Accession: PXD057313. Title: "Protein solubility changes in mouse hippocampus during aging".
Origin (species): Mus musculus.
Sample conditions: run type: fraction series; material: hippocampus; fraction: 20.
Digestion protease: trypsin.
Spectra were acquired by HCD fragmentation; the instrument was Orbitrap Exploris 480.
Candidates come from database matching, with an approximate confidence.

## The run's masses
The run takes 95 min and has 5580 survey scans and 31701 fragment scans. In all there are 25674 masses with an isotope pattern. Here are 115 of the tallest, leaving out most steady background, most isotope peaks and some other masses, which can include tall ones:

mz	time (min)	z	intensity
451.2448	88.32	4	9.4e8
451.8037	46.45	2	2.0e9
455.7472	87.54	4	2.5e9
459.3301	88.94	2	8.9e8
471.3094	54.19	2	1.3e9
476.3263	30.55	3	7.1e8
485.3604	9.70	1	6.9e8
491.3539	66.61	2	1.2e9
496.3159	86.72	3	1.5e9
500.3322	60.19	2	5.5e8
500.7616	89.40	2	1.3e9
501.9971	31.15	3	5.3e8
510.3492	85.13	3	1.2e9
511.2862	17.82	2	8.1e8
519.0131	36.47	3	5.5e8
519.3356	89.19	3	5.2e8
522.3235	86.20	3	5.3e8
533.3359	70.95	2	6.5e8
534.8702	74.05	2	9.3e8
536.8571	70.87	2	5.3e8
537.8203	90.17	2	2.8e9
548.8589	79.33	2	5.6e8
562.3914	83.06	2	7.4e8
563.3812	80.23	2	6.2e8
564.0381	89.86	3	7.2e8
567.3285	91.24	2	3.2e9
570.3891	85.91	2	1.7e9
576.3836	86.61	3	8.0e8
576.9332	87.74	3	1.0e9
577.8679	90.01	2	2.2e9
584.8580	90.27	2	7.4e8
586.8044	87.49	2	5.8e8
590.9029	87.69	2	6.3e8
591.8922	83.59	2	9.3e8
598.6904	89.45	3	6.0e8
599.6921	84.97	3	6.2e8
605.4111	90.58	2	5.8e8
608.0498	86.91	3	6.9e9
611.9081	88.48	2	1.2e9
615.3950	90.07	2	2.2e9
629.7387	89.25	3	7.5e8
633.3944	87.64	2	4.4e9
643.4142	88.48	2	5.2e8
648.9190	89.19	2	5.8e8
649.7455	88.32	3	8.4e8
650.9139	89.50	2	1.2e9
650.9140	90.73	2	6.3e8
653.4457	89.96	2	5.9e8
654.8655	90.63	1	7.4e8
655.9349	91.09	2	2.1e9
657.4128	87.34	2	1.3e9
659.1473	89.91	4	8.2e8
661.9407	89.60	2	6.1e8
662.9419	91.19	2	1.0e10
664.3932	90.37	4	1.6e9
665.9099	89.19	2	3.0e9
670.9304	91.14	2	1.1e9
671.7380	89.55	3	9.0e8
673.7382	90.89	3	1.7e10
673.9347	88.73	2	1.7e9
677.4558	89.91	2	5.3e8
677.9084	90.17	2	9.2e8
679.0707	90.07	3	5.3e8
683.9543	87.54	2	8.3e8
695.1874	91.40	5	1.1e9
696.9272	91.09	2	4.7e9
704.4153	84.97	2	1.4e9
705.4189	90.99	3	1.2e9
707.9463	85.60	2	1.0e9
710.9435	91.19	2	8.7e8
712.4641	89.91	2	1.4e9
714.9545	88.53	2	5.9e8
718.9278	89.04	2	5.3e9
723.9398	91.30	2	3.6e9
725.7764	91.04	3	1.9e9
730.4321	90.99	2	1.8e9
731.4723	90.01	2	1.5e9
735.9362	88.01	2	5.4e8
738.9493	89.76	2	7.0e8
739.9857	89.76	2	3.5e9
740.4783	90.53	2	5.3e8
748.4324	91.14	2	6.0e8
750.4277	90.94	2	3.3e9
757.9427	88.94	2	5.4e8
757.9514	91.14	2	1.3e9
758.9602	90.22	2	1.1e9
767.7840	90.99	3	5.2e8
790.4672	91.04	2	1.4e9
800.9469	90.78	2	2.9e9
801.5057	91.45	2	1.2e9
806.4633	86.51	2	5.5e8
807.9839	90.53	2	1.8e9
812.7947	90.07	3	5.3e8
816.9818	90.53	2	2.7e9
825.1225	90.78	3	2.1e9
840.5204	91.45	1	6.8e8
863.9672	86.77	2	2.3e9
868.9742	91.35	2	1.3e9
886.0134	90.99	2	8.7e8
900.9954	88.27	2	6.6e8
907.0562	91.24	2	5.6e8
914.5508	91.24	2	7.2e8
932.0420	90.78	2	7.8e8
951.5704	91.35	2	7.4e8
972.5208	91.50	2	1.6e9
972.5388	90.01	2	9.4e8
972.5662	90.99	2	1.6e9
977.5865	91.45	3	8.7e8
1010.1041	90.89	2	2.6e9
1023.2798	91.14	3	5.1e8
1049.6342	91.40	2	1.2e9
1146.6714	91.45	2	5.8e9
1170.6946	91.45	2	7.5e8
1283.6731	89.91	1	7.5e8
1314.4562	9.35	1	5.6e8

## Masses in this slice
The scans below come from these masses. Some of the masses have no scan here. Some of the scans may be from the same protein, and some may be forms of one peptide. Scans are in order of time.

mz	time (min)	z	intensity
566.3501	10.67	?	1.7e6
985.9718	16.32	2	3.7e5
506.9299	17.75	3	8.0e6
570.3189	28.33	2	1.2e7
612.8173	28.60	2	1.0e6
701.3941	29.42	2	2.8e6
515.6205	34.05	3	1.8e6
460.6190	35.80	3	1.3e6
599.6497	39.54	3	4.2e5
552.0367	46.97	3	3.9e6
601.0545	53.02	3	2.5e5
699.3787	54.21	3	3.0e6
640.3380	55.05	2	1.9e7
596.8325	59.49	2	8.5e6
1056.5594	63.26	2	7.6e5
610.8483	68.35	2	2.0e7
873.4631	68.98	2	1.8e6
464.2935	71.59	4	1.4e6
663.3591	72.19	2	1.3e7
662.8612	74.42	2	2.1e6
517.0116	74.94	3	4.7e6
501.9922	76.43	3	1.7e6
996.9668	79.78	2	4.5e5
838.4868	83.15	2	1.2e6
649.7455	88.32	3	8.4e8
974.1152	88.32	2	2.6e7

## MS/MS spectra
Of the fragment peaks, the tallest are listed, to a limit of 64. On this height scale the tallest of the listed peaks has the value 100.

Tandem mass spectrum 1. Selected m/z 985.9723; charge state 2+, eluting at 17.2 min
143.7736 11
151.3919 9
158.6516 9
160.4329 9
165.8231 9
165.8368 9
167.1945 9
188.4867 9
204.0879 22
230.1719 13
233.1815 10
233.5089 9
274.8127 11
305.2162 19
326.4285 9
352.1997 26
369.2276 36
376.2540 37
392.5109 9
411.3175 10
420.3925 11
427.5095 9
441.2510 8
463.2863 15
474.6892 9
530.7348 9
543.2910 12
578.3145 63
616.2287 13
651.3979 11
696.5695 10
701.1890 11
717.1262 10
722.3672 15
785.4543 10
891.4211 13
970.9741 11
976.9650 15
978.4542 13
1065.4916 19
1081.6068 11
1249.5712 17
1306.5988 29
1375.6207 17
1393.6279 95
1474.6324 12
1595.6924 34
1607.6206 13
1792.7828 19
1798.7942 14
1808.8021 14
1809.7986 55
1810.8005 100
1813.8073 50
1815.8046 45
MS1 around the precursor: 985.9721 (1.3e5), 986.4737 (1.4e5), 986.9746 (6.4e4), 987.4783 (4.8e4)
Assignments: y3 +PPR = 369.23, y5 +SS = 543.29, y9 = 891.42, y10 +S = 978.45, y11 +S = 1065.49, y13 +PS = 1249.57, y14 +G = 1306.60, y15 +S = 1393.63, y17 +SD = 1595.69, b1 +[+304.2071]-A = 376.25, b2 +S = 463.29, b3 +D = 578.31, b5 +SG = 722.37, y3-NH3 = 352.20, y15-H2O = 1375.62, precursor-H2O++ = 976.97, cleaved tag = 305.22
Best match: [+304.2071]-ASDSGPSSSSSSSSSPPR, probability 99%
Source protein: Drebrin (Dbn1, Q9QXS6)

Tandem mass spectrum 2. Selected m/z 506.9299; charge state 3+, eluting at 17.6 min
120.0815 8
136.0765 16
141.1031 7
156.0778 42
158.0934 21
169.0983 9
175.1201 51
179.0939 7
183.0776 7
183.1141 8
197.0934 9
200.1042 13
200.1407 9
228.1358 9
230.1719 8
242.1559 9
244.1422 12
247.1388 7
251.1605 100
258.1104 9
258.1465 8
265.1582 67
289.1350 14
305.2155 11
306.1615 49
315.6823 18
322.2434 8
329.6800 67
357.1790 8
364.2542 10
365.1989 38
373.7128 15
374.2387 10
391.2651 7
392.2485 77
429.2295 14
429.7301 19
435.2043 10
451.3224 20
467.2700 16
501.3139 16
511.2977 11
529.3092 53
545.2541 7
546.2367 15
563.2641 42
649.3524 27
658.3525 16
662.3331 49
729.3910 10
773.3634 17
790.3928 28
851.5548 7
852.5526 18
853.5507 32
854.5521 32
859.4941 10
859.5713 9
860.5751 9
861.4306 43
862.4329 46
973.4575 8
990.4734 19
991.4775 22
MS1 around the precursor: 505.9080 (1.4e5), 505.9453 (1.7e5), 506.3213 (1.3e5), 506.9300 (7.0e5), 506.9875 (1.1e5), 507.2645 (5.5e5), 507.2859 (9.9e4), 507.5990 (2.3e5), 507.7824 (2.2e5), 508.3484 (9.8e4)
Assignments: y1 +R = 175.12, y2 +M = 306.16, y3 +E = 435.20, y4 +Q = 563.26, y5 +V = 662.33, y6 +Q = 790.39, y7 +A = 861.43, y8 +E = 990.47, b1 +[+304.2071]-S = 392.25, b2 +H = 529.31, b2++ = 265.16, b3 +E = 658.35, b3++ = 329.68, b4 +A = 729.39, b4++ = 365.20, b5++ +Q = 429.23, y1-NH3 = 158.09, y2-NH3 = 289.14, y4-H2O = 545.25, y4-NH3 = 546.24, y6-NH3 = 773.36, b2-H2O = 511.30, a1 = 364.25, a2 = 501.31, internal-AQ = 200.10, internal-QV-CO = 200.14, internal-QV = 228.14, internal-QE = 258.11, internal-VQE = 357.18, cleaved tag = 305.22, y7 13C = 862.43, y8 13C = 991.48
Best match: [+304.2071]-SHEAQVQEMR, probability 99%
Source protein: Myosin-11 (Myh11, O08638)

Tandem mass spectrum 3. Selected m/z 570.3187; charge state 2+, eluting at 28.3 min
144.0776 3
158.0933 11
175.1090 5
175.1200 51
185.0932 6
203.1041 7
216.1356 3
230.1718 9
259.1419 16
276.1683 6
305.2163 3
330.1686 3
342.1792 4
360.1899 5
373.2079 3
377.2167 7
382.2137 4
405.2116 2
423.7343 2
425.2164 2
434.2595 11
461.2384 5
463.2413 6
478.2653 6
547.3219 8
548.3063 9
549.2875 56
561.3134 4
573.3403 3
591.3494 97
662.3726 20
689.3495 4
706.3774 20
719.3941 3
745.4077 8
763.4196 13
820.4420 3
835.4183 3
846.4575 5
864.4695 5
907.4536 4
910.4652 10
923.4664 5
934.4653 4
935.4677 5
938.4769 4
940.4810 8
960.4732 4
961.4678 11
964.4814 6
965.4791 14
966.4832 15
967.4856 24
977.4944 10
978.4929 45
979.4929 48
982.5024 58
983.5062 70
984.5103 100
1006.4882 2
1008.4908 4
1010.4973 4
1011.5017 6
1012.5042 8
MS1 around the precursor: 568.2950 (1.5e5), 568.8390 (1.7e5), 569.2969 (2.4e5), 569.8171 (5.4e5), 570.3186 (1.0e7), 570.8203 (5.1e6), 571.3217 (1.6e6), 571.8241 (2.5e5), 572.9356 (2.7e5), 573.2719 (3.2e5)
Assignments: y1 +R = 175.12, y2 +T = 276.17, y3 +T = 377.22, y4 +T = 478.27, y5 +I = 591.35, y6 +D = 706.38, b1 +[+304.2071]-E = 434.26, b2 +D = 549.29, b3 +I = 662.37, b4 +T = 763.42, b5 +T = 864.47, y1-NH3 = 158.09, y2-NH3 = 259.14, y3-NH3 = 360.19, y4-NH3 = 461.24, y5-H2O = 573.34, y6-NH3 = 689.35, b4-H2O = 745.41, b5-H2O = 846.46, precursor-H2O++ = 561.31, internal-DIT = 330.17, cleaved tag = 305.22
Best match: [+304.2071]-EDITTTR, probability 99%
Source protein: Receptor-type tyrosine-protein phosphatase S (Ptprs, B0V2N1)

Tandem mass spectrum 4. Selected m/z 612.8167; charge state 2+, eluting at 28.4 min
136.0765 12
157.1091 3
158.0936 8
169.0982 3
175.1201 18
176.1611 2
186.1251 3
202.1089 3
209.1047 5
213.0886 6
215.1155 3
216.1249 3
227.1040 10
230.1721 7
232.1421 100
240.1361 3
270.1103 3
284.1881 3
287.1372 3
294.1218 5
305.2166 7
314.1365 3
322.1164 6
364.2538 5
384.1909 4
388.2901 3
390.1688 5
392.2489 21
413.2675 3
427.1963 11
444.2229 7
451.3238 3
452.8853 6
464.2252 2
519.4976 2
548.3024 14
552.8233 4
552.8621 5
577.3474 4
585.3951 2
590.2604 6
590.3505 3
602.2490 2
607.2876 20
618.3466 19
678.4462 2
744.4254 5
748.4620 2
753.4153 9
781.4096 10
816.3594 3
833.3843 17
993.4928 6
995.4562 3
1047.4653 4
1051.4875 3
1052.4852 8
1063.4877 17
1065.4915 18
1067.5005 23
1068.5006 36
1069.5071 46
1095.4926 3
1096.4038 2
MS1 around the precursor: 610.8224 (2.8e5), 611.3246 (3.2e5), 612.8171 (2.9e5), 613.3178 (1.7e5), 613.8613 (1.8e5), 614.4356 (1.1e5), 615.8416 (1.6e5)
Assignments: y1 +R = 175.12, y2 +G = 232.14, y4 +PD = 444.22, y5 +Y = 607.29, y7 +PE = 833.38, b1 +[+304.2071]-S = 392.25, b3 +PE = 618.35, b4 +Y = 781.41, b6 +PD = 993.49, y1-H2O = 157.11, y1-NH3 = 158.09, y2-NH3 = 215.12, y4-NH3 = 427.20, y5-NH3 = 590.26, y7-NH3 = 816.36, a1 = 364.25, a3 = 590.35, a4 = 753.42, internal-PD = 213.09, internal-PE = 227.10, internal-PDG = 270.11, internal-PEY = 390.17, internal-PEYPD = 602.25, Y immonium = 136.08, cleaved tag = 305.22
Best match: [+304.2071]-SPEYPDGR, probability 95%
Source protein: Acetyl-CoA carboxylase 1 (Acaca, Q5SWU9)

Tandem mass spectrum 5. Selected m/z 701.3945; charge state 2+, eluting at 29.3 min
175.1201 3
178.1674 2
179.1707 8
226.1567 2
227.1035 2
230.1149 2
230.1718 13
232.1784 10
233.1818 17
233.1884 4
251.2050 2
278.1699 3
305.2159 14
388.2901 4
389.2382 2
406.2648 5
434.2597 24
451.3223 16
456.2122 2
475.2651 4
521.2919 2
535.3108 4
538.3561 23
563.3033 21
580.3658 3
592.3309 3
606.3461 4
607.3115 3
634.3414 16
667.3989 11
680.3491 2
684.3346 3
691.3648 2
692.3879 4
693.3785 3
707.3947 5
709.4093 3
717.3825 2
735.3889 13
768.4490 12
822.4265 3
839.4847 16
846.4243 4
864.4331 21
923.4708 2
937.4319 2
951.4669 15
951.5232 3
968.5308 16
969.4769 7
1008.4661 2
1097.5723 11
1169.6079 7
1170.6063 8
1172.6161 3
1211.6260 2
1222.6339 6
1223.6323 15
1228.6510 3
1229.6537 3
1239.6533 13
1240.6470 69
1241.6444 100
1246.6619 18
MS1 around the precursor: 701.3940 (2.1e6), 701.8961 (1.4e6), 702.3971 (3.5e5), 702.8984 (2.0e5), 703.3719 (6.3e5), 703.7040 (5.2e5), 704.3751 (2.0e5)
Assignments: y1 +K[+304.2071] = 451.32, y2 +S = 538.36, y3 +E = 667.40, y4 +T = 768.45, y5 +A = 839.48, y6 +E = 968.53, b1 +[+304.2071]-E = 434.26, b2 +E = 563.30, b3 +A = 634.34, b4 +T = 735.39, b5 +E = 864.43, b6 +S = 951.47, b4-H2O = 717.38, b5-H2O = 846.42, a1 = 406.26, a2 = 535.31, a3 = 606.35, a4 = 707.39, a6 = 923.47, precursor-H2O++ = 692.39, cleaved tag = 305.22
Best match: [+304.2071]-EEATESK[+304.2071], probability 99%
Source protein: U2 snRNP-associated SURP motif-containing protein (U2surp, Q6NV83)

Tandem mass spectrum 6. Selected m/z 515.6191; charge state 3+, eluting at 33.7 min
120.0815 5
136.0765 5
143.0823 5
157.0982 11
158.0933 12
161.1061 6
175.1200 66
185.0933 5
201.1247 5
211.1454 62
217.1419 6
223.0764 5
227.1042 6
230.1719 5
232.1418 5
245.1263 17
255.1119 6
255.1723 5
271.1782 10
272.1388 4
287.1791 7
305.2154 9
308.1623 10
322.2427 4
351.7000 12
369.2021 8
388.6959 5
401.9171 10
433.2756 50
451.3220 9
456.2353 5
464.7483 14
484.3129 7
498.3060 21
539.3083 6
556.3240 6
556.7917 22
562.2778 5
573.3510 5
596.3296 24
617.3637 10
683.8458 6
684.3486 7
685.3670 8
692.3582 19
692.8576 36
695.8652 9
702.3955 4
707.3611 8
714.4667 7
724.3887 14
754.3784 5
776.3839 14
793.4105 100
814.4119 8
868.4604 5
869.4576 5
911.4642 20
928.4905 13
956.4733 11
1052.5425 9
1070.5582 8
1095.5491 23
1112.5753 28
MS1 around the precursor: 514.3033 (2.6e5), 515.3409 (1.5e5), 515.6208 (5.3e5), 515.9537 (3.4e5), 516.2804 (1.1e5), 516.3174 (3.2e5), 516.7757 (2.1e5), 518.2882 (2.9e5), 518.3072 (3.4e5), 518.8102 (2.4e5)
Assignments: y1 +R = 175.12, y4 +LRE = 573.35, y4++ = 287.18, y5 +E = 702.40, y5++ = 351.70, y7 +PE = 928.49, y7++ = 464.75, y9 +PS = 1112.58, y9++ = 556.79, b1 +[+304.2071]-Q = 433.28, b3 +PS = 617.36, y1-NH3 = 158.09, y4-NH3 = 556.32, y5-NH3 = 685.37, y6-NH3 = 814.41, y7-NH3 = 911.46, y7-NH3++ = 456.24, y9-NH3 = 1095.55, internal-PEELRE = 754.38, cleaved tag = 305.22
Best match: [+304.2071]-QPSPEELRER, probability 98%
Source protein: Protein PRRC2C (Prrc2c, Q3TLH4)

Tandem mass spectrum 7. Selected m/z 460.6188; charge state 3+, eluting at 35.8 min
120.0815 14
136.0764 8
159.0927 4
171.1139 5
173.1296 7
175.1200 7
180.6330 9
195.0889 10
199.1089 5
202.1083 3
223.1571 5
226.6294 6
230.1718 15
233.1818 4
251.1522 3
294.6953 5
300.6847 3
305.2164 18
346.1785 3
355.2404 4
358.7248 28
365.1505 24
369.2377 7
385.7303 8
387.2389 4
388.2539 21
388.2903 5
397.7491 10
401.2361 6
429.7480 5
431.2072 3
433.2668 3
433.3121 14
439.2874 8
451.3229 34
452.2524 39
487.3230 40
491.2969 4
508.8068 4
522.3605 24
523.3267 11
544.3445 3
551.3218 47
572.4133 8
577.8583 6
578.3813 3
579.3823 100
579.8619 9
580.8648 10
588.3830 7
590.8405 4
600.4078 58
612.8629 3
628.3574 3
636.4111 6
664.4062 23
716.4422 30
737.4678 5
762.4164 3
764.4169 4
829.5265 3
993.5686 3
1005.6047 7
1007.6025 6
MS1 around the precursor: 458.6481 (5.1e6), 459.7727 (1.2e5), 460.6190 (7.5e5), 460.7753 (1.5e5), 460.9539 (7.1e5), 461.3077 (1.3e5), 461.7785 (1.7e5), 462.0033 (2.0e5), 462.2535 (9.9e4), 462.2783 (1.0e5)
Assignments: y1 +K[+304.2071] = 451.32, y2 +A = 522.36, y3 +G = 579.38, y4 +H = 716.44, y4++ = 358.72, y5 +L = 829.53, b1 +[+304.2071]-M[+15.9949] = 452.25, b2 +V = 551.32, b3 +L = 664.41, b4++ +H = 401.24, b5++ +G = 429.75, y1-H2O = 433.31, b2-CH4SO = 487.32, b3-CH4SO = 600.41, b4-CH4SO = 737.47, a2 = 523.33, a3 = 636.41, precursor-CH4SO+++ = 439.29, internal-HG = 195.09, internal-LH-CO = 223.16, internal-LH = 251.15, cleaved tag = 305.22
Best match: [+304.2071]-M[+15.9949]VLHGAK[+304.2071], probability 99%
Source protein: ER membrane protein complex subunit 8 (Emc8, O70378)

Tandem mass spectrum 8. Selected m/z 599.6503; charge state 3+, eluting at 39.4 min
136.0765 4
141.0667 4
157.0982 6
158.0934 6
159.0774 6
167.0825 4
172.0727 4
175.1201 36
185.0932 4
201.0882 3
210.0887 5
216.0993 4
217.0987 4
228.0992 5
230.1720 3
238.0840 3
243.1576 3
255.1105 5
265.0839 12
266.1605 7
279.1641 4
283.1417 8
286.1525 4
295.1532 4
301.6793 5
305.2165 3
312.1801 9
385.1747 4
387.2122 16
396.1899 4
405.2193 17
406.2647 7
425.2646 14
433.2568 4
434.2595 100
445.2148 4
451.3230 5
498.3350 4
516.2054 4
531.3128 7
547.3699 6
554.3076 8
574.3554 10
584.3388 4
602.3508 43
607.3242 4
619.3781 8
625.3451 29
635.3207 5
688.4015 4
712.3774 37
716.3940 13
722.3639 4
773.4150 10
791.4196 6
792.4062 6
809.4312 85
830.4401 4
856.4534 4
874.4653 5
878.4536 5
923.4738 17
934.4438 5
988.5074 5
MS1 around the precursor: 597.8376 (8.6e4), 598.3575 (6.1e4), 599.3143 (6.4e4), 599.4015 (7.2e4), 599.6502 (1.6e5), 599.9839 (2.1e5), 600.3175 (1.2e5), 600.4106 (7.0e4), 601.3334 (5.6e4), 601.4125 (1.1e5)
Assignments: y1 +R = 175.12, y2 +H = 312.18, y3 +L = 425.26, y4 +E = 554.31, y5 +A = 625.35, y6 +S = 712.38, y7 +P = 809.43, y7++ = 405.22, y8 +N = 923.47, b1 +[+304.2071]-E = 434.26, b2 +P = 531.31, b3 +A = 602.35, b4 +N = 716.39, b5 +G = 773.42, b6 +T = 874.47, b7 +N = 988.51, y1-NH3 = 158.09, y2-NH3 = 295.15, y7-H2O = 791.42, y7-NH3 = 792.41, b3-H2O = 584.34, b6-H2O = 856.45, a1 = 406.26, a3 = 574.36, a4 = 688.40, internal-GT-H2O = 141.07, internal-PS-CO = 157.10, internal-GT = 159.08, internal-PS-H2O = 167.08, internal-NG = 172.07, internal-PS = 185.09, internal-AE = 201.09, internal-TN = 216.10, internal-PAN = 283.14, internal-PSAE = 385.17, internal-PSAELH = 635.32, cleaved tag = 305.22
Best match: [+304.2071]-EPANGTNPSAELHR, probability 99%
Source protein: Arf-GAP with GTPase, ANK repeat and PH domain-containing protein 3 (Agap3, Q8VHH5)

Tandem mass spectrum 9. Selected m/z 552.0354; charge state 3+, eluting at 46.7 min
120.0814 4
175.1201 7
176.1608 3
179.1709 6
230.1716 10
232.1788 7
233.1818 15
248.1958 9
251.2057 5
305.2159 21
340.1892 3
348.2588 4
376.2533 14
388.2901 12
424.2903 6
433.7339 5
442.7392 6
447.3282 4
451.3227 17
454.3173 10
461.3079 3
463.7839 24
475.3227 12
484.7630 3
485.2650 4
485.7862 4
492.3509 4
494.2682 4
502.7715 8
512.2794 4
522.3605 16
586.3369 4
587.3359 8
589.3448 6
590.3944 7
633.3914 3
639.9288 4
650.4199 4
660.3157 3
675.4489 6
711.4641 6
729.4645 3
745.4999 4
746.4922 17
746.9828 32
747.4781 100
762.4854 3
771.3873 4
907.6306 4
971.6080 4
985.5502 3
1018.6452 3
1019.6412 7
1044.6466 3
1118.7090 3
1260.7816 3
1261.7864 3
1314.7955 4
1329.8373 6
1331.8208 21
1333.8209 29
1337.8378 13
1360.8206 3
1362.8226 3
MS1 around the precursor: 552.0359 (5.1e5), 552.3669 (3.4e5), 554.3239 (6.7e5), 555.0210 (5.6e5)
Assignments: y1 +K[+304.2071] = 451.32, y2 +A = 522.36, y3 +Q = 650.42, y4 +P = 747.48, y5++ +K[+304.2071] = 590.39, y6++ +V = 639.93, b1 +[+304.2071]-A = 376.25, b2 +V = 475.32, b3 +K[+304.2071] = 907.63, b3++ = 454.32, y3-NH3 = 633.39, y4-H2O = 729.46, a1 = 348.26, a2 = 447.33, cleaved tag = 305.22
Best match: [+304.2071]-AVK[+304.2071]PQAK[+304.2071], probability 99%
Source protein: EG331392 protein (Gm5124, B2RQA0)

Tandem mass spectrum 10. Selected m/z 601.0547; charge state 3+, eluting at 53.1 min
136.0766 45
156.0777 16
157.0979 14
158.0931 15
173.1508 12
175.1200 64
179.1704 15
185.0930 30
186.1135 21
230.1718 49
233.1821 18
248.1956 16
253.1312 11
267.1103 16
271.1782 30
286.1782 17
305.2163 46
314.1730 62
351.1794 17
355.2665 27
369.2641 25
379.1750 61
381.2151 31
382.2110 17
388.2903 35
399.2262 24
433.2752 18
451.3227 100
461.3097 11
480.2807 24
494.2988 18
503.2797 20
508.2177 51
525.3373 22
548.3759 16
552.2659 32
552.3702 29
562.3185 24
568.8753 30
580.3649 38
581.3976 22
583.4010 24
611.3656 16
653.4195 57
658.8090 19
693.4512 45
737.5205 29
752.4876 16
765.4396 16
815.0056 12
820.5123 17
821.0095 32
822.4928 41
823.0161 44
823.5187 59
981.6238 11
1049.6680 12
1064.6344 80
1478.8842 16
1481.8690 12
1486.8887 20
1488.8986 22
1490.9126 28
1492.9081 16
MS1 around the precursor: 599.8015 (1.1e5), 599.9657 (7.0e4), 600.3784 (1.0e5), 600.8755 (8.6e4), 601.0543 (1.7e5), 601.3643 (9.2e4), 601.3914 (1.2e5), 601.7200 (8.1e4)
Assignments: y1 +K[+304.2071] = 451.32, y2 +T = 552.37, y3 +T = 653.42, y4 +V = 752.49, y7 +PSQ = 1064.63, b1 +[+304.2071]-K[+304.2071] = 737.52, b1++ = 369.26, b3++ +PS = 461.31, b4 +Q = 1049.67, b4++ = 525.34, cleaved tag = 305.22
Best match: [+304.2071]-K[+304.2071]PSQVTTK[+304.2071], probability 99%
Source protein: Glutamyl-tRNA(Gln) amidotransferase subunit B, mitochondrial (Gatb, Q99JT1)

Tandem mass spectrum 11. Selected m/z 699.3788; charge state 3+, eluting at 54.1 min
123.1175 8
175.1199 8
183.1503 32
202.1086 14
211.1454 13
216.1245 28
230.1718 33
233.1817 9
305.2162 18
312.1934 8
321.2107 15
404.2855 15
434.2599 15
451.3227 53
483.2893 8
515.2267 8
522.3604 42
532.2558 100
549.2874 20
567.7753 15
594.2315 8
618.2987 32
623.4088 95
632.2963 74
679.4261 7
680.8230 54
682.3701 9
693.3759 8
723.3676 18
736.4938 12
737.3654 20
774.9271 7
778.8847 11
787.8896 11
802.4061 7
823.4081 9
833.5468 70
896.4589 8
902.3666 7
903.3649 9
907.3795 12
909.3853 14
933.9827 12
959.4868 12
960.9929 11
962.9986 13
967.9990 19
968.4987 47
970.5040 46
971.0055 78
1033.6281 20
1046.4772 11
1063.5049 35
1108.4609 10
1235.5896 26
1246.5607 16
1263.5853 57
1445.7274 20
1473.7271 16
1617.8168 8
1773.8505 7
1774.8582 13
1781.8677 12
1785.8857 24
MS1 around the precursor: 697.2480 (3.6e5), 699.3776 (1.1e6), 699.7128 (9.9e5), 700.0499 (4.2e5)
Assignments: y1 +K[+304.2071] = 451.32, y2 +A = 522.36, y3 +T = 623.41, y4 +I = 736.49, y5 +P = 833.55, y7 +AE = 1033.63, b1 +[+304.2071]-E = 434.26, b2 +D = 549.29, b6 = 1063.50, b6++ = 532.26, b7++ +A = 567.78, b8 +E = 1263.59, b8++ = 632.30, b9++ +P = 680.82, b10 +I = 1473.73, b10++ = 737.37, b11++ +T = 787.89, b12++ +A = 823.41, b4-NH3 = 802.41, b6-NH3 = 1046.48, b8-NH3 = 1246.56, b11-H2O++ = 778.88, a8 = 1235.59, a10 = 1445.73, precursor-H2O+++ = 693.38, internal-PI-CO = 183.15, internal-PI = 211.15, internal-PIT = 312.19, internal-DRNE = 515.23, cleaved tag = 305.22
Best match: [+304.2071]-EDRNEDAEPITAK[+304.2071], probability 99%
Source protein: Protein enabled homolog (Enah, Q03173)

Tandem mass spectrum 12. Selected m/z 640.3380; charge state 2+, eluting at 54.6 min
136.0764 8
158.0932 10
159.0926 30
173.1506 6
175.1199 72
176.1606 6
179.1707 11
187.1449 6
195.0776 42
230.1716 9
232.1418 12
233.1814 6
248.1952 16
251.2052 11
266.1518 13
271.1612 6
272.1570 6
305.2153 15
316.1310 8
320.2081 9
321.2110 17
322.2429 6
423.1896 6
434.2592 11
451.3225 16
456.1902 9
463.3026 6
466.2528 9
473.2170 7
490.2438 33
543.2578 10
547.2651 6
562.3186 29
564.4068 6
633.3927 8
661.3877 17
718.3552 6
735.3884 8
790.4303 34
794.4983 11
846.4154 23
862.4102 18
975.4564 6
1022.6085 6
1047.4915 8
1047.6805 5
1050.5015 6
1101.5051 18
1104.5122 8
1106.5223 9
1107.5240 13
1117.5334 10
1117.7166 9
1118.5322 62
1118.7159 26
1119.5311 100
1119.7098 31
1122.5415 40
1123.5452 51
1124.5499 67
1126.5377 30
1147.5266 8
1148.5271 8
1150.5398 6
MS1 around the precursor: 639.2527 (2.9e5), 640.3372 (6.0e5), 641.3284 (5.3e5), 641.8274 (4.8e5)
Assignments: y1 +R = 175.12, y3 +WE = 490.24, y5 +VE = 718.36, y6 +Q = 846.42, b1 +[+304.2071]-E = 434.26, b2 +Q = 562.32, b3 +V = 661.39, b4 +E = 790.43, y1-NH3 = 158.09, y3-NH3 = 473.22, a3 = 633.39, internal-QVEW = 543.26, W immonium = 159.09, cleaved tag = 305.22
Best match: [+304.2071]-EQVEWER, probability 95%
Source protein: Protein enabled homolog (Enah, Q03173)

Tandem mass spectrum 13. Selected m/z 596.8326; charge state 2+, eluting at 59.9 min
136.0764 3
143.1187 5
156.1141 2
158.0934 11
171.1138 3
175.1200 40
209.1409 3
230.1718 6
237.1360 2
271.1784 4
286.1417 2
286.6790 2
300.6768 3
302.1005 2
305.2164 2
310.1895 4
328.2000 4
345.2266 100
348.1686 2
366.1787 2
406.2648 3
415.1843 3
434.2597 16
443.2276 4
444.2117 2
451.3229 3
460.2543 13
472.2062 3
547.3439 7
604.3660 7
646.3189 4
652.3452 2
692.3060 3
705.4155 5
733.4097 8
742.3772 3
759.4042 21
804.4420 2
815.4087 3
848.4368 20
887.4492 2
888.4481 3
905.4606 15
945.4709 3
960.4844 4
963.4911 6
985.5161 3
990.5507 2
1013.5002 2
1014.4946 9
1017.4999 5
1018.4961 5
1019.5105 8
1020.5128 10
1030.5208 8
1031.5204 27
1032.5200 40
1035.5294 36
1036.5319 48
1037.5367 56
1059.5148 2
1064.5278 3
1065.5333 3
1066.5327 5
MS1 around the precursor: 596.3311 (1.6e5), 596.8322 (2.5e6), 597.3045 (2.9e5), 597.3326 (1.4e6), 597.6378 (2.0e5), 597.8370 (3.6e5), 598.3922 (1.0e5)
Assignments: y1 +R = 175.12, y3 +GL = 345.23, y4 +D = 460.25, y6 +GE = 646.32, y7 +L = 759.40, b1 +[+304.2071]-E = 434.26, b2 +L = 547.34, b3 +G = 604.37, b4 +E = 733.41, b5 +D = 848.44, b6 +G = 905.46, y1-NH3 = 158.09, y2-NH3 = 271.18, y3-NH3 = 328.20, y4-NH3 = 443.23, y7-NH3 = 742.38, b6-H2O = 887.45, a1 = 406.26, a4 = 705.42, internal-LG-CO = 143.12, internal-LG = 171.11, internal-DGL = 286.14, internal-GED = 302.10, internal-LGED = 415.18, cleaved tag = 305.22
Best match: [+304.2071]-ELGEDGLR, probability 99%
Source protein: Aldehyde dehydrogenase X, mitochondrial (Aldh1b1, Q9CZS1)

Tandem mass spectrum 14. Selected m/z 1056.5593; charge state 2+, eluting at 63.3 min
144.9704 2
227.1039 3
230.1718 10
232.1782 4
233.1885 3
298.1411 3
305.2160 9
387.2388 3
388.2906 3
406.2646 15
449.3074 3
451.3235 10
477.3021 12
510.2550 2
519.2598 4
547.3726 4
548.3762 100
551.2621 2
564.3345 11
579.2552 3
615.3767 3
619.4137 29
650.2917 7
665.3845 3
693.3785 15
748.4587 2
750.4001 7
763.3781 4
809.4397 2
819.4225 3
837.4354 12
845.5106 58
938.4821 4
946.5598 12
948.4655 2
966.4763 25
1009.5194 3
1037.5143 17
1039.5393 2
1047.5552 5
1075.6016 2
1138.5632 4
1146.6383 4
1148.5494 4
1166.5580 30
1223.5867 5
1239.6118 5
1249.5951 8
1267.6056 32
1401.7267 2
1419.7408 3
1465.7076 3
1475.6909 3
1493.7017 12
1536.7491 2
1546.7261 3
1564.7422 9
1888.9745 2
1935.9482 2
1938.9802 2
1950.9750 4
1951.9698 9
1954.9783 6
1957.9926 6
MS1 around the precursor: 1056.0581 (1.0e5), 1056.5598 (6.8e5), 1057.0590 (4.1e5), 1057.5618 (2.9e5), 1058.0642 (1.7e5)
Assignments: y1 +K[+304.2071] = 451.32, y2 +P = 548.38, y3 +A = 619.41, y4 +E = 748.46, y5 +P = 845.51, y6 +T = 946.56, y7 +E = 1075.60, y8 +A = 1146.64, y11 +GSE = 1419.74, b1 +[+304.2071]-T = 406.26, b2 +A = 477.30, b3 +S = 564.33, b4 +E = 693.38, b5 +G = 750.40, b6 +S = 837.44, b7 +E = 966.48, b8 +A = 1037.51, b9 +E = 1166.56, b10 +T = 1267.61, b12 +PE = 1493.70, b13 +A = 1564.74, y11-H2O = 1401.73, b6-H2O = 819.42, b7-H2O = 948.47, b9-H2O = 1148.55, b10-H2O = 1249.60, b12-H2O = 1475.69, b13-H2O = 1546.73, a2 = 449.31, a4 = 665.38, a6 = 809.44, a7 = 938.48, a8 = 1009.52, a9 = 1138.56, a10 = 1239.61, a12 = 1465.71, a13 = 1536.75, precursor-H2O++ = 1047.56, internal-PE = 227.10, internal-PEA = 298.14, cleaved tag = 305.22
Best match: [+304.2071]-TASEGSEAETPEAPK[+304.2071], probability 99%
Source protein: La-related protein 7 (Larp7, Q05CL8)

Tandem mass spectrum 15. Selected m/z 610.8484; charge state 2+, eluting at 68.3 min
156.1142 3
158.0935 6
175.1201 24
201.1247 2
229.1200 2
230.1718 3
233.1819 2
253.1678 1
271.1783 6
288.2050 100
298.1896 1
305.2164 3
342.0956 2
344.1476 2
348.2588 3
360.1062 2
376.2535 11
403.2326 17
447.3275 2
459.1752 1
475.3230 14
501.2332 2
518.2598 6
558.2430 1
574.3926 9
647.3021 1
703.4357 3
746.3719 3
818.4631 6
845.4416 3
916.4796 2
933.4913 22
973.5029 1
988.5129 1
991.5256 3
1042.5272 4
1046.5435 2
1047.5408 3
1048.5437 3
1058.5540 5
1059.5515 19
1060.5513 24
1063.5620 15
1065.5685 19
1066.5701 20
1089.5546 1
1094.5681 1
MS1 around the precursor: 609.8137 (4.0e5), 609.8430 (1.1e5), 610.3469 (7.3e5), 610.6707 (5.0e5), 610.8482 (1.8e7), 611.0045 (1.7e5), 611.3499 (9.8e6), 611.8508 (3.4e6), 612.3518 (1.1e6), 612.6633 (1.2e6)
Assignments: y1 +R = 175.12, y2 +L = 288.21, y3 +D = 403.23, y4 +D = 518.26, y5 +E = 647.30, y6 +V = 746.37, y7 +V = 845.44, b1 +[+304.2071]-A = 376.25, b2 +V = 475.32, b3 +V = 574.39, b4 +E = 703.44, b5 +D = 818.46, b6 +D = 933.49, y1-NH3 = 158.09, y2-NH3 = 271.18, y4-NH3 = 501.23, a1 = 348.26, a2 = 447.33, internal-VE-CO = 201.12, internal-VE = 229.12, internal-EDD-H2O = 342.10, internal-VED = 344.15, internal-EDD = 360.11, internal-VEDD = 459.18, cleaved tag = 305.22
Best match: [+304.2071]-AVVEDDLR, probability 99%
Source protein: Arf-GAP with GTPase, ANK repeat and PH domain-containing protein 3 (Agap3, Q8VHH5)

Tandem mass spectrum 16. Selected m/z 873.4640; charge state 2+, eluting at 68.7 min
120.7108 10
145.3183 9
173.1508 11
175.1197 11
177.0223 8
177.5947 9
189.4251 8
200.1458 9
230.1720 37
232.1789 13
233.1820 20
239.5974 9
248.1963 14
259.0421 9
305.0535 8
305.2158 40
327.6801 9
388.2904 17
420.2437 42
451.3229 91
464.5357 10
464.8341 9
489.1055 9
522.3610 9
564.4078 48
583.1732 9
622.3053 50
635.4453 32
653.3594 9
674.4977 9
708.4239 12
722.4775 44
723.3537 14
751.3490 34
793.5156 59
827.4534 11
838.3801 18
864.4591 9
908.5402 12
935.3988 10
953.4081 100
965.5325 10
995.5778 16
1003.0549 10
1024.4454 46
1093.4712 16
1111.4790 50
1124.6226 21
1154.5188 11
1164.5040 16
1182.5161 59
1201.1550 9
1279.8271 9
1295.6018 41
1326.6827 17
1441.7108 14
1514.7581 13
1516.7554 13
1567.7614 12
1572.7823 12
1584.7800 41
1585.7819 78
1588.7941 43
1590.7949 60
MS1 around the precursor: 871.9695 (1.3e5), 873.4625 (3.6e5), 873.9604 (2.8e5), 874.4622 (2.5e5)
Assignments: y1 +K[+304.2071] = 451.32, y2 +L = 564.41, y3 +A = 635.45, y4 +S = 722.48, y5 +A = 793.52, y6 +D = 908.54, y7 +S = 995.58, y8 +E = 1124.62, y10 +SD = 1326.68, b1 +[+304.2071]-D = 420.24, b3 +SD = 622.31, b4 +E = 751.35, b5 +S = 838.38, b6 +D = 953.41, b7 +A = 1024.45, b8 +S = 1111.48, b9 +A = 1182.52, b10 +L = 1295.60, b6-H2O = 935.40, b8-H2O = 1093.47, b9-H2O = 1164.50, a4 = 723.35, a9 = 1154.52, precursor-H2O++ = 864.46, cleaved tag = 305.22
Best match: [+304.2071]-DSDESDASALK[+304.2071], probability 99%
Source protein: Dedicator of cytokinesis protein 11 (Dock11, A2AF47)

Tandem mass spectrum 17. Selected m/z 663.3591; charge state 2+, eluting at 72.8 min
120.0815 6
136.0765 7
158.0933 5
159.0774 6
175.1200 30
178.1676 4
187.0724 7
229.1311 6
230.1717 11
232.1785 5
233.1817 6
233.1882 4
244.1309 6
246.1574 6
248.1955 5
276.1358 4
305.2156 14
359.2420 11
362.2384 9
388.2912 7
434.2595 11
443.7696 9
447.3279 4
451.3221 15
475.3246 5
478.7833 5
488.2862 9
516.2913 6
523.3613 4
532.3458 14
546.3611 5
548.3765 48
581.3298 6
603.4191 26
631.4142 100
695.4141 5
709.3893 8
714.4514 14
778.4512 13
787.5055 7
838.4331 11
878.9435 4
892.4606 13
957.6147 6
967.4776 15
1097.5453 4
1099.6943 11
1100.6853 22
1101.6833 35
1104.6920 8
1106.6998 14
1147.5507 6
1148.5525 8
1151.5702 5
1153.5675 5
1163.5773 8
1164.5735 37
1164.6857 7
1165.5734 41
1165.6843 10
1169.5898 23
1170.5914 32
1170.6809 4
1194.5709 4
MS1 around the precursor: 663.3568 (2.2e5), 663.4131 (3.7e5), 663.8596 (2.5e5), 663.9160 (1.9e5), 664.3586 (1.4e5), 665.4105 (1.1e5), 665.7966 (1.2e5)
Assignments: y1 +R = 175.12, y2 +A = 246.16, y3 +I = 359.24, y4 +E = 488.29, y7 +FQE = 892.46, b1 +[+304.2071]-E = 434.26, b2 +F = 581.33, b3 +Q = 709.39, b4 +E = 838.43, b5 +E = 967.48, y1-NH3 = 158.09, y2-NH3 = 229.13, F immonium = 120.08, cleaved tag = 305.22
Best match: [+304.2071]-EFQEEIAR, probability 99%
Source protein: Kinesin-like protein KIF3C (Kif3c, O35066) (or a close relative)
Likely also present: [+304.2071]-GLGVM[+15.9949]PK[+304.2071]/2 at m/z 663.41, with y1 = 451.32, b2 = 475.32, b3 = 532.35, y2 = 548.38, b4 = 631.41, y3 = 695.41, b5 = 778.45

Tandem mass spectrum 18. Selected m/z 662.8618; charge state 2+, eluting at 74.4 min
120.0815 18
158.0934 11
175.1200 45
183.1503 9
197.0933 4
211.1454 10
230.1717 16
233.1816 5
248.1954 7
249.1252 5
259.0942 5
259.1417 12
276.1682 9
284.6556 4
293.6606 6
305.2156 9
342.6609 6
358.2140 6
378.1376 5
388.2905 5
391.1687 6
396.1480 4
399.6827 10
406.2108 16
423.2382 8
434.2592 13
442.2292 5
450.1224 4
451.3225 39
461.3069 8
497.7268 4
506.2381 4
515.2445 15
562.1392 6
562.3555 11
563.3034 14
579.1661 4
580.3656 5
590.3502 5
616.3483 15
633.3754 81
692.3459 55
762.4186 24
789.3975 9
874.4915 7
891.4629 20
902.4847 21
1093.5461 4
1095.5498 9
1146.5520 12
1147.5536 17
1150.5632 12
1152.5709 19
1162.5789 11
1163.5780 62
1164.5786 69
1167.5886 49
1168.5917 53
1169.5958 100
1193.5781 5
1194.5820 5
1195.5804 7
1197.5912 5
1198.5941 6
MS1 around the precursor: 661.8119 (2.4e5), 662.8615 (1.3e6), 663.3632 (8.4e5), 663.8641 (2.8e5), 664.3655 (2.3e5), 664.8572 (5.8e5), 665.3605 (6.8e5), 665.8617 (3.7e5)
Assignments: y1 +R = 175.12, y2 +T = 276.17, y3 +F = 423.24, y5 +PI = 633.38, y6 +E = 762.42, y7 +E = 891.46, b1 +[+304.2071]-E = 434.26, b2 +E = 563.30, b3 +E = 692.35, b4 +P = 789.40, b5 +I = 902.48, y1-NH3 = 158.09, y2-NH3 = 259.14, y3-NH3 = 406.21, y5-NH3 = 616.35, a5 = 874.49, internal-PIF = 358.21, F immonium = 120.08, cleaved tag = 305.22
Best match: [+304.2071]-EEEPIFTR, probability 99%
Source protein: Protein PRRC2C (Prrc2c, Q3TLH4)

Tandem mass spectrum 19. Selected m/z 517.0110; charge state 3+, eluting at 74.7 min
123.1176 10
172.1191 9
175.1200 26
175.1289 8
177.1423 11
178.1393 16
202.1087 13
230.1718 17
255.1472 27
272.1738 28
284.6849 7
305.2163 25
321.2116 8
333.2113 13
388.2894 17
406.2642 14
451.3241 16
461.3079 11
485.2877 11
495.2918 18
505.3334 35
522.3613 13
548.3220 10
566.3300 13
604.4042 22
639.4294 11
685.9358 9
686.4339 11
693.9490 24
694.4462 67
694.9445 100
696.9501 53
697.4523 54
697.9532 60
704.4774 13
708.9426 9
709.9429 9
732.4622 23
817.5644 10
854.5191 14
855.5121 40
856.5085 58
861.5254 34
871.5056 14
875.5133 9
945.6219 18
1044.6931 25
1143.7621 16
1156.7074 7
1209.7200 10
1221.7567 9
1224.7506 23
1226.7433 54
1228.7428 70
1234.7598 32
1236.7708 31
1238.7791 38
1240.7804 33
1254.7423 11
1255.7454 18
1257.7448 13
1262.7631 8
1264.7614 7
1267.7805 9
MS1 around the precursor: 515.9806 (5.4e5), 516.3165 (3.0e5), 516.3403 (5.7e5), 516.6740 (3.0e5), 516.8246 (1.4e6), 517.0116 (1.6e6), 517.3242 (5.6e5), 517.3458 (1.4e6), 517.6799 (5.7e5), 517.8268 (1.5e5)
Assignments: y1 +R = 175.12, y2 +P = 272.17, y3 +K[+304.2071] = 704.48, y4 +L = 817.56, y5 +Q = 945.62, y6 +V = 1044.69, y7 +V = 1143.76, b1 +[+304.2071]-T = 406.26, b2 +V = 505.33, b3 +V = 604.40, b4 +Q = 732.46, b6++ +LK[+304.2071] = 639.43, y2-NH3 = 255.15, cleaved tag = 305.22
Best match: [+304.2071]-TVVQLK[+304.2071]PR, probability 99%
Source protein: Dystonin (Dst, Q91ZU6)

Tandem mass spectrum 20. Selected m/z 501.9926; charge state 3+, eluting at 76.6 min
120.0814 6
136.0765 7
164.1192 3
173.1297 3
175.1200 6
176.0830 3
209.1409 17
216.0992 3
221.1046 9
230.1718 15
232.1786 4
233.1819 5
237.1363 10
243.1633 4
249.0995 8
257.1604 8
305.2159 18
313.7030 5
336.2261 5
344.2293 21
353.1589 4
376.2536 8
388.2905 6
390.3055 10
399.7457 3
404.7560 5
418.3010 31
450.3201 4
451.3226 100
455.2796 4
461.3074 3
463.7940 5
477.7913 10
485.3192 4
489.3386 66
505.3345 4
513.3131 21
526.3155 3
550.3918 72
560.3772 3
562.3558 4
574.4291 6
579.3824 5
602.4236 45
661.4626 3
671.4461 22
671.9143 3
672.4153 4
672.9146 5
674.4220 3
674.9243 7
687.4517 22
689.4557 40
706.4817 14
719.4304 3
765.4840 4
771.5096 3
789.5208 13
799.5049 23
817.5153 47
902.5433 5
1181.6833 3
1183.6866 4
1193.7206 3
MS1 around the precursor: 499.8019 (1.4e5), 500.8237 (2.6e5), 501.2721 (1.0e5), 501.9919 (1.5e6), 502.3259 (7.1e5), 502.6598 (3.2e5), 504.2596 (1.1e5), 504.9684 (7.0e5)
Assignments: y1 +K[+304.2071] = 451.32, y2 +V = 550.39, y3 +H = 687.45, y3++ = 344.23, y5 +SQ = 902.54, b1 +[+304.2071]-L = 418.30, b2 +A = 489.34, b3 +L = 602.42, b4 +S = 689.46, b5 +Q = 817.52, b6++ +H = 477.79, y4-NH3++ = 399.75, b4-H2O = 671.45, b5-H2O = 799.50, a1 = 390.31, a3 = 574.43, a4 = 661.46, a5 = 789.52, internal-HV-CO = 209.14, internal-SQ = 216.10, internal-HV = 237.14, internal-SQH = 353.16, cleaved tag = 305.22
Best match: [+304.2071]-LALSQHVK[+304.2071], probability 99%
Source protein: E3 ubiquitin-protein ligase listerin (Ltn1, Q6A009)

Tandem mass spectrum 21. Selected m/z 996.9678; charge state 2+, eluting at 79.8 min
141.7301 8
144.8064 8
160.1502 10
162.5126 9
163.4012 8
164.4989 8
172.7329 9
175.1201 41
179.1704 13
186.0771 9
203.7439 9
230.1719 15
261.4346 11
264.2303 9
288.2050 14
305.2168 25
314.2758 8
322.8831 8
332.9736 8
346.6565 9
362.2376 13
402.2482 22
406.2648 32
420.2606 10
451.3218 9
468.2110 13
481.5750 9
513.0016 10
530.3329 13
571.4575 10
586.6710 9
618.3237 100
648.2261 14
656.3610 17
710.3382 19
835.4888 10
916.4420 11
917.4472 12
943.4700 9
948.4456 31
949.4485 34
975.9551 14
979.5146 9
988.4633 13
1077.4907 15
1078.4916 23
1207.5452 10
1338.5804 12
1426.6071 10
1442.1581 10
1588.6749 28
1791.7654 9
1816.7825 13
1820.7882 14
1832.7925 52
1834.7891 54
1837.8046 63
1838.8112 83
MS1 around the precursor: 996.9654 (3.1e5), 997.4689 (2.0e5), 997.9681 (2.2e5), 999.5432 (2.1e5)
Assignments: y1 +R = 175.12, y2 +L = 288.21, y3 +N = 402.25, y5 +SE = 618.32, y9 = 948.45, y10 +E = 1077.49, b1 +[+304.2071]-T = 406.26, b3 +YS = 656.36, b5 +ME = 916.44, cleaved tag = 305.22, b5 13C = 917.45, y9 13C = 949.45
Best match: [+304.2071]-TYSMEEGTGDSENLR, probability 99%
Source protein: Xylosyl- and glucuronyltransferase LARGE1 (Large1, Q9Z1M7)

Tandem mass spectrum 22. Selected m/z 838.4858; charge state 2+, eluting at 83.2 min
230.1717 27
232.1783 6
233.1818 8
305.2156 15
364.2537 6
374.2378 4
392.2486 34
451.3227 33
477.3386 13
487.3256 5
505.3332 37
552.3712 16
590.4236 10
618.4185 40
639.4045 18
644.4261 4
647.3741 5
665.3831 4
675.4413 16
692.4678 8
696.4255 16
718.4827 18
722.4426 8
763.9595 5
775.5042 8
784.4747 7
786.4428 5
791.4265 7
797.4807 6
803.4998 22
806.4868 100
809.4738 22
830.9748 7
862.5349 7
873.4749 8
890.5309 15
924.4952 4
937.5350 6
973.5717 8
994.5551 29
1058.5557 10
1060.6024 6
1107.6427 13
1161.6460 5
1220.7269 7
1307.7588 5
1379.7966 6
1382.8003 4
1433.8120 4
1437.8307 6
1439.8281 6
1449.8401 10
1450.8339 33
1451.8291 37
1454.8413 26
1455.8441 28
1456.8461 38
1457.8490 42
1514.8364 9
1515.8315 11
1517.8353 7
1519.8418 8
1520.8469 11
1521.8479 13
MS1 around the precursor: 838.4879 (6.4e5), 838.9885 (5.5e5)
Assignments: y1 +K[+304.2071] = 451.32, y2 +T = 552.37, y3 +S = 639.40, y4 +M[+15.9949] = 786.44, y5 +S = 873.47, y7 +GQ = 1058.56, b1 +[+304.2071]-S = 392.25, b2 +L = 505.33, b3 +L = 618.42, b4 +G = 675.44, b5 +Q = 803.50, b6 +S = 890.53, y4-CH4SO = 722.44, y5-CH4SO = 809.47, y6-CH4SO = 937.54, y7-CH4SO = 994.56, y8-CH4SO = 1107.64, y9-CH4SO = 1220.73, b2-H2O = 487.33, b7-CH4SO = 973.57, b8-CH4SO = 1060.60, b9-CH4SO = 1161.65, a1 = 364.25, a2 = 477.34, a3 = 590.42, a5 = 775.50, a6 = 862.53, precursor-CH4SO++ = 806.49, cleaved tag = 305.22
Best match: [+304.2071]-SLLGQSM[+15.9949]STK[+304.2071], probability 99%
Source protein: Trafficking protein particle complex subunit 9 (Trappc9, Q3U0M1)

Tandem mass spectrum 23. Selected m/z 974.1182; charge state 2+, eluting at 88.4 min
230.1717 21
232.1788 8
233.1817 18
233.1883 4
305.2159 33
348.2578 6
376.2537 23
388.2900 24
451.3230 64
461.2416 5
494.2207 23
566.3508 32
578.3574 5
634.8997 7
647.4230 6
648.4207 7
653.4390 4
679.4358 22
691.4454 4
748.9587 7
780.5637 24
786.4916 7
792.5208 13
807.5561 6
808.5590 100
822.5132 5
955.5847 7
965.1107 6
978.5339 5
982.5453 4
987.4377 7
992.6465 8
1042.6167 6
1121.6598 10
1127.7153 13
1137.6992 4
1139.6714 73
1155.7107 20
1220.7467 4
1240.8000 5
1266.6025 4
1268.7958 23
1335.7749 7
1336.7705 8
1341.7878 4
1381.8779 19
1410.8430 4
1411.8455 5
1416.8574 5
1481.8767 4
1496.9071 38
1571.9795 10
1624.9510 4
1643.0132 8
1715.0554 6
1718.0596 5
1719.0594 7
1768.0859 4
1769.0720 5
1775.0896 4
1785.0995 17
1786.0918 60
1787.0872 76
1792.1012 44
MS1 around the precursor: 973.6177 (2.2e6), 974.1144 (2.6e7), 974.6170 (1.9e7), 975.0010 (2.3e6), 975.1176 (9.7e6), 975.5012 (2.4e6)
Assignments: y1 +K[+304.2071] = 451.32, y2 +D = 566.35, y3 +I = 679.44, y4 +L = 792.52, y5 +Y = 955.58, y6 +S = 1042.62, y7 +P = 1139.67, y8 +K[+304.2071] = 1571.98, y8++ = 786.49, b1 +[+304.2071]-A = 376.25, b2 +K[+304.2071] = 808.56, b4 +PS = 992.65, b5 +Y = 1155.71, b5++ = 578.36, b6 +L = 1268.80, b6++ = 634.90, b7 +I = 1381.88, b7++ = 691.45, b8 +D = 1496.91, b8++ = 748.96, y7-H2O = 1121.66, b5-H2O = 1137.70, a1 = 348.26, a2 = 780.56, a5 = 1127.72, a6 = 1240.80, precursor-H2O++ = 965.11, internal-PSYL = 461.24, cleaved tag = 305.22
Best match: [+304.2071]-AK[+304.2071]PSYLIDK[+304.2071], probability 99%
Source protein: Nck-associated protein 1 (Nckap1, P28660)

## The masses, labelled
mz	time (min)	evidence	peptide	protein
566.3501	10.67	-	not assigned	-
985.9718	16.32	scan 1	[+304.2071]-ASDSGPSSSSSSSSSPPR	Dbn1
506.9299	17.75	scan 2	[+304.2071]-SHEAQVQEMR	Myh11
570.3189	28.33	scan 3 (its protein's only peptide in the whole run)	[+304.2071]-EDITTTR	Ptprs (rests on one peptide)
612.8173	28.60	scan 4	[+304.2071]-SPEYPDGR	Acaca
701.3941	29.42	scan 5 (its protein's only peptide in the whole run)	[+304.2071]-EEATESK[+304.2071]	U2surp (rests on one peptide)
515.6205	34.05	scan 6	[+304.2071]-QPSPEELRER	Prrc2c
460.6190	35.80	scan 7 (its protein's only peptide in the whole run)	[+304.2071]-M[+15.9949]VLHGAK[+304.2071]	Emc8 (rests on one peptide)
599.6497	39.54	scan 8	[+304.2071]-EPANGTNPSAELHR	Agap3
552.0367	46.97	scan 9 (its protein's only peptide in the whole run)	[+304.2071]-AVK[+304.2071]PQAK[+304.2071]	EG331392 protein (B2RQA0) (rests on one peptide)
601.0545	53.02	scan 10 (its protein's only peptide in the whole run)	[+304.2071]-K[+304.2071]PSQVTTK[+304.2071]	Gatb (rests on one peptide)
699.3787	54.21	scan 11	[+304.2071]-EDRNEDAEPITAK[+304.2071]	Enah
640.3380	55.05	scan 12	[+304.2071]-EQVEWER	Enah
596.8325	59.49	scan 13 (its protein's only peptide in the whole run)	[+304.2071]-ELGEDGLR	Aldh1b1 (rests on one peptide)
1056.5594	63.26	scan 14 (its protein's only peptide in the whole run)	[+304.2071]-TASEGSEAETPEAPK[+304.2071]	Larp7 (rests on one peptide)
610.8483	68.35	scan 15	[+304.2071]-AVVEDDLR	Agap3
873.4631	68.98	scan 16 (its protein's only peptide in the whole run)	[+304.2071]-DSDESDASALK[+304.2071]	Dock11 (rests on one peptide)
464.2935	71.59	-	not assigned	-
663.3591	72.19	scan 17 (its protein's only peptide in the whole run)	[+304.2071]-EFQEEIAR	Kif3c (or a close relative) (rests on one peptide)
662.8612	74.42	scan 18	[+304.2071]-EEEPIFTR	Prrc2c
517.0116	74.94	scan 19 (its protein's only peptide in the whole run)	[+304.2071]-TVVQLK[+304.2071]PR	Dst (rests on one peptide)
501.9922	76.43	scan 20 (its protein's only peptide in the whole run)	[+304.2071]-LALSQHVK[+304.2071]	Ltn1 (rests on one peptide)
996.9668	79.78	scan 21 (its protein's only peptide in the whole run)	[+304.2071]-TYSMEEGTGDSENLR	Large1 (rests on one peptide)
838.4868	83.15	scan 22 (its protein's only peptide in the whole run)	[+304.2071]-SLLGQSM[+15.9949]STK[+304.2071]	Trappc9 (rests on one peptide)
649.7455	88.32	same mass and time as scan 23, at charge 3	[+304.2071]-AK[+304.2071]PSYLIDK[+304.2071]	Nckap1
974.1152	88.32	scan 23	[+304.2071]-AK[+304.2071]PSYLIDK[+304.2071]	Nckap1

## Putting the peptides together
- Scans 6 and 18: 2 peptides of Protein PRRC2C (Prrc2c, Q3TLH4). These scans cover residues 499-508 and 600-607 of its 2846 residues.
- Scans 8 and 15: 2 peptides of Arf-GAP with GTPase, ANK repeat and PH domain-containing protein 3 (Agap3, Q8VHH5). These scans cover residues 791-798 and 892-905 of its 910 residues.
- Scans 11 and 12: 2 peptides of Protein enabled homolog (Enah, Q03173). These scans cover residues 244-250 and 703-715 of its 802 residues.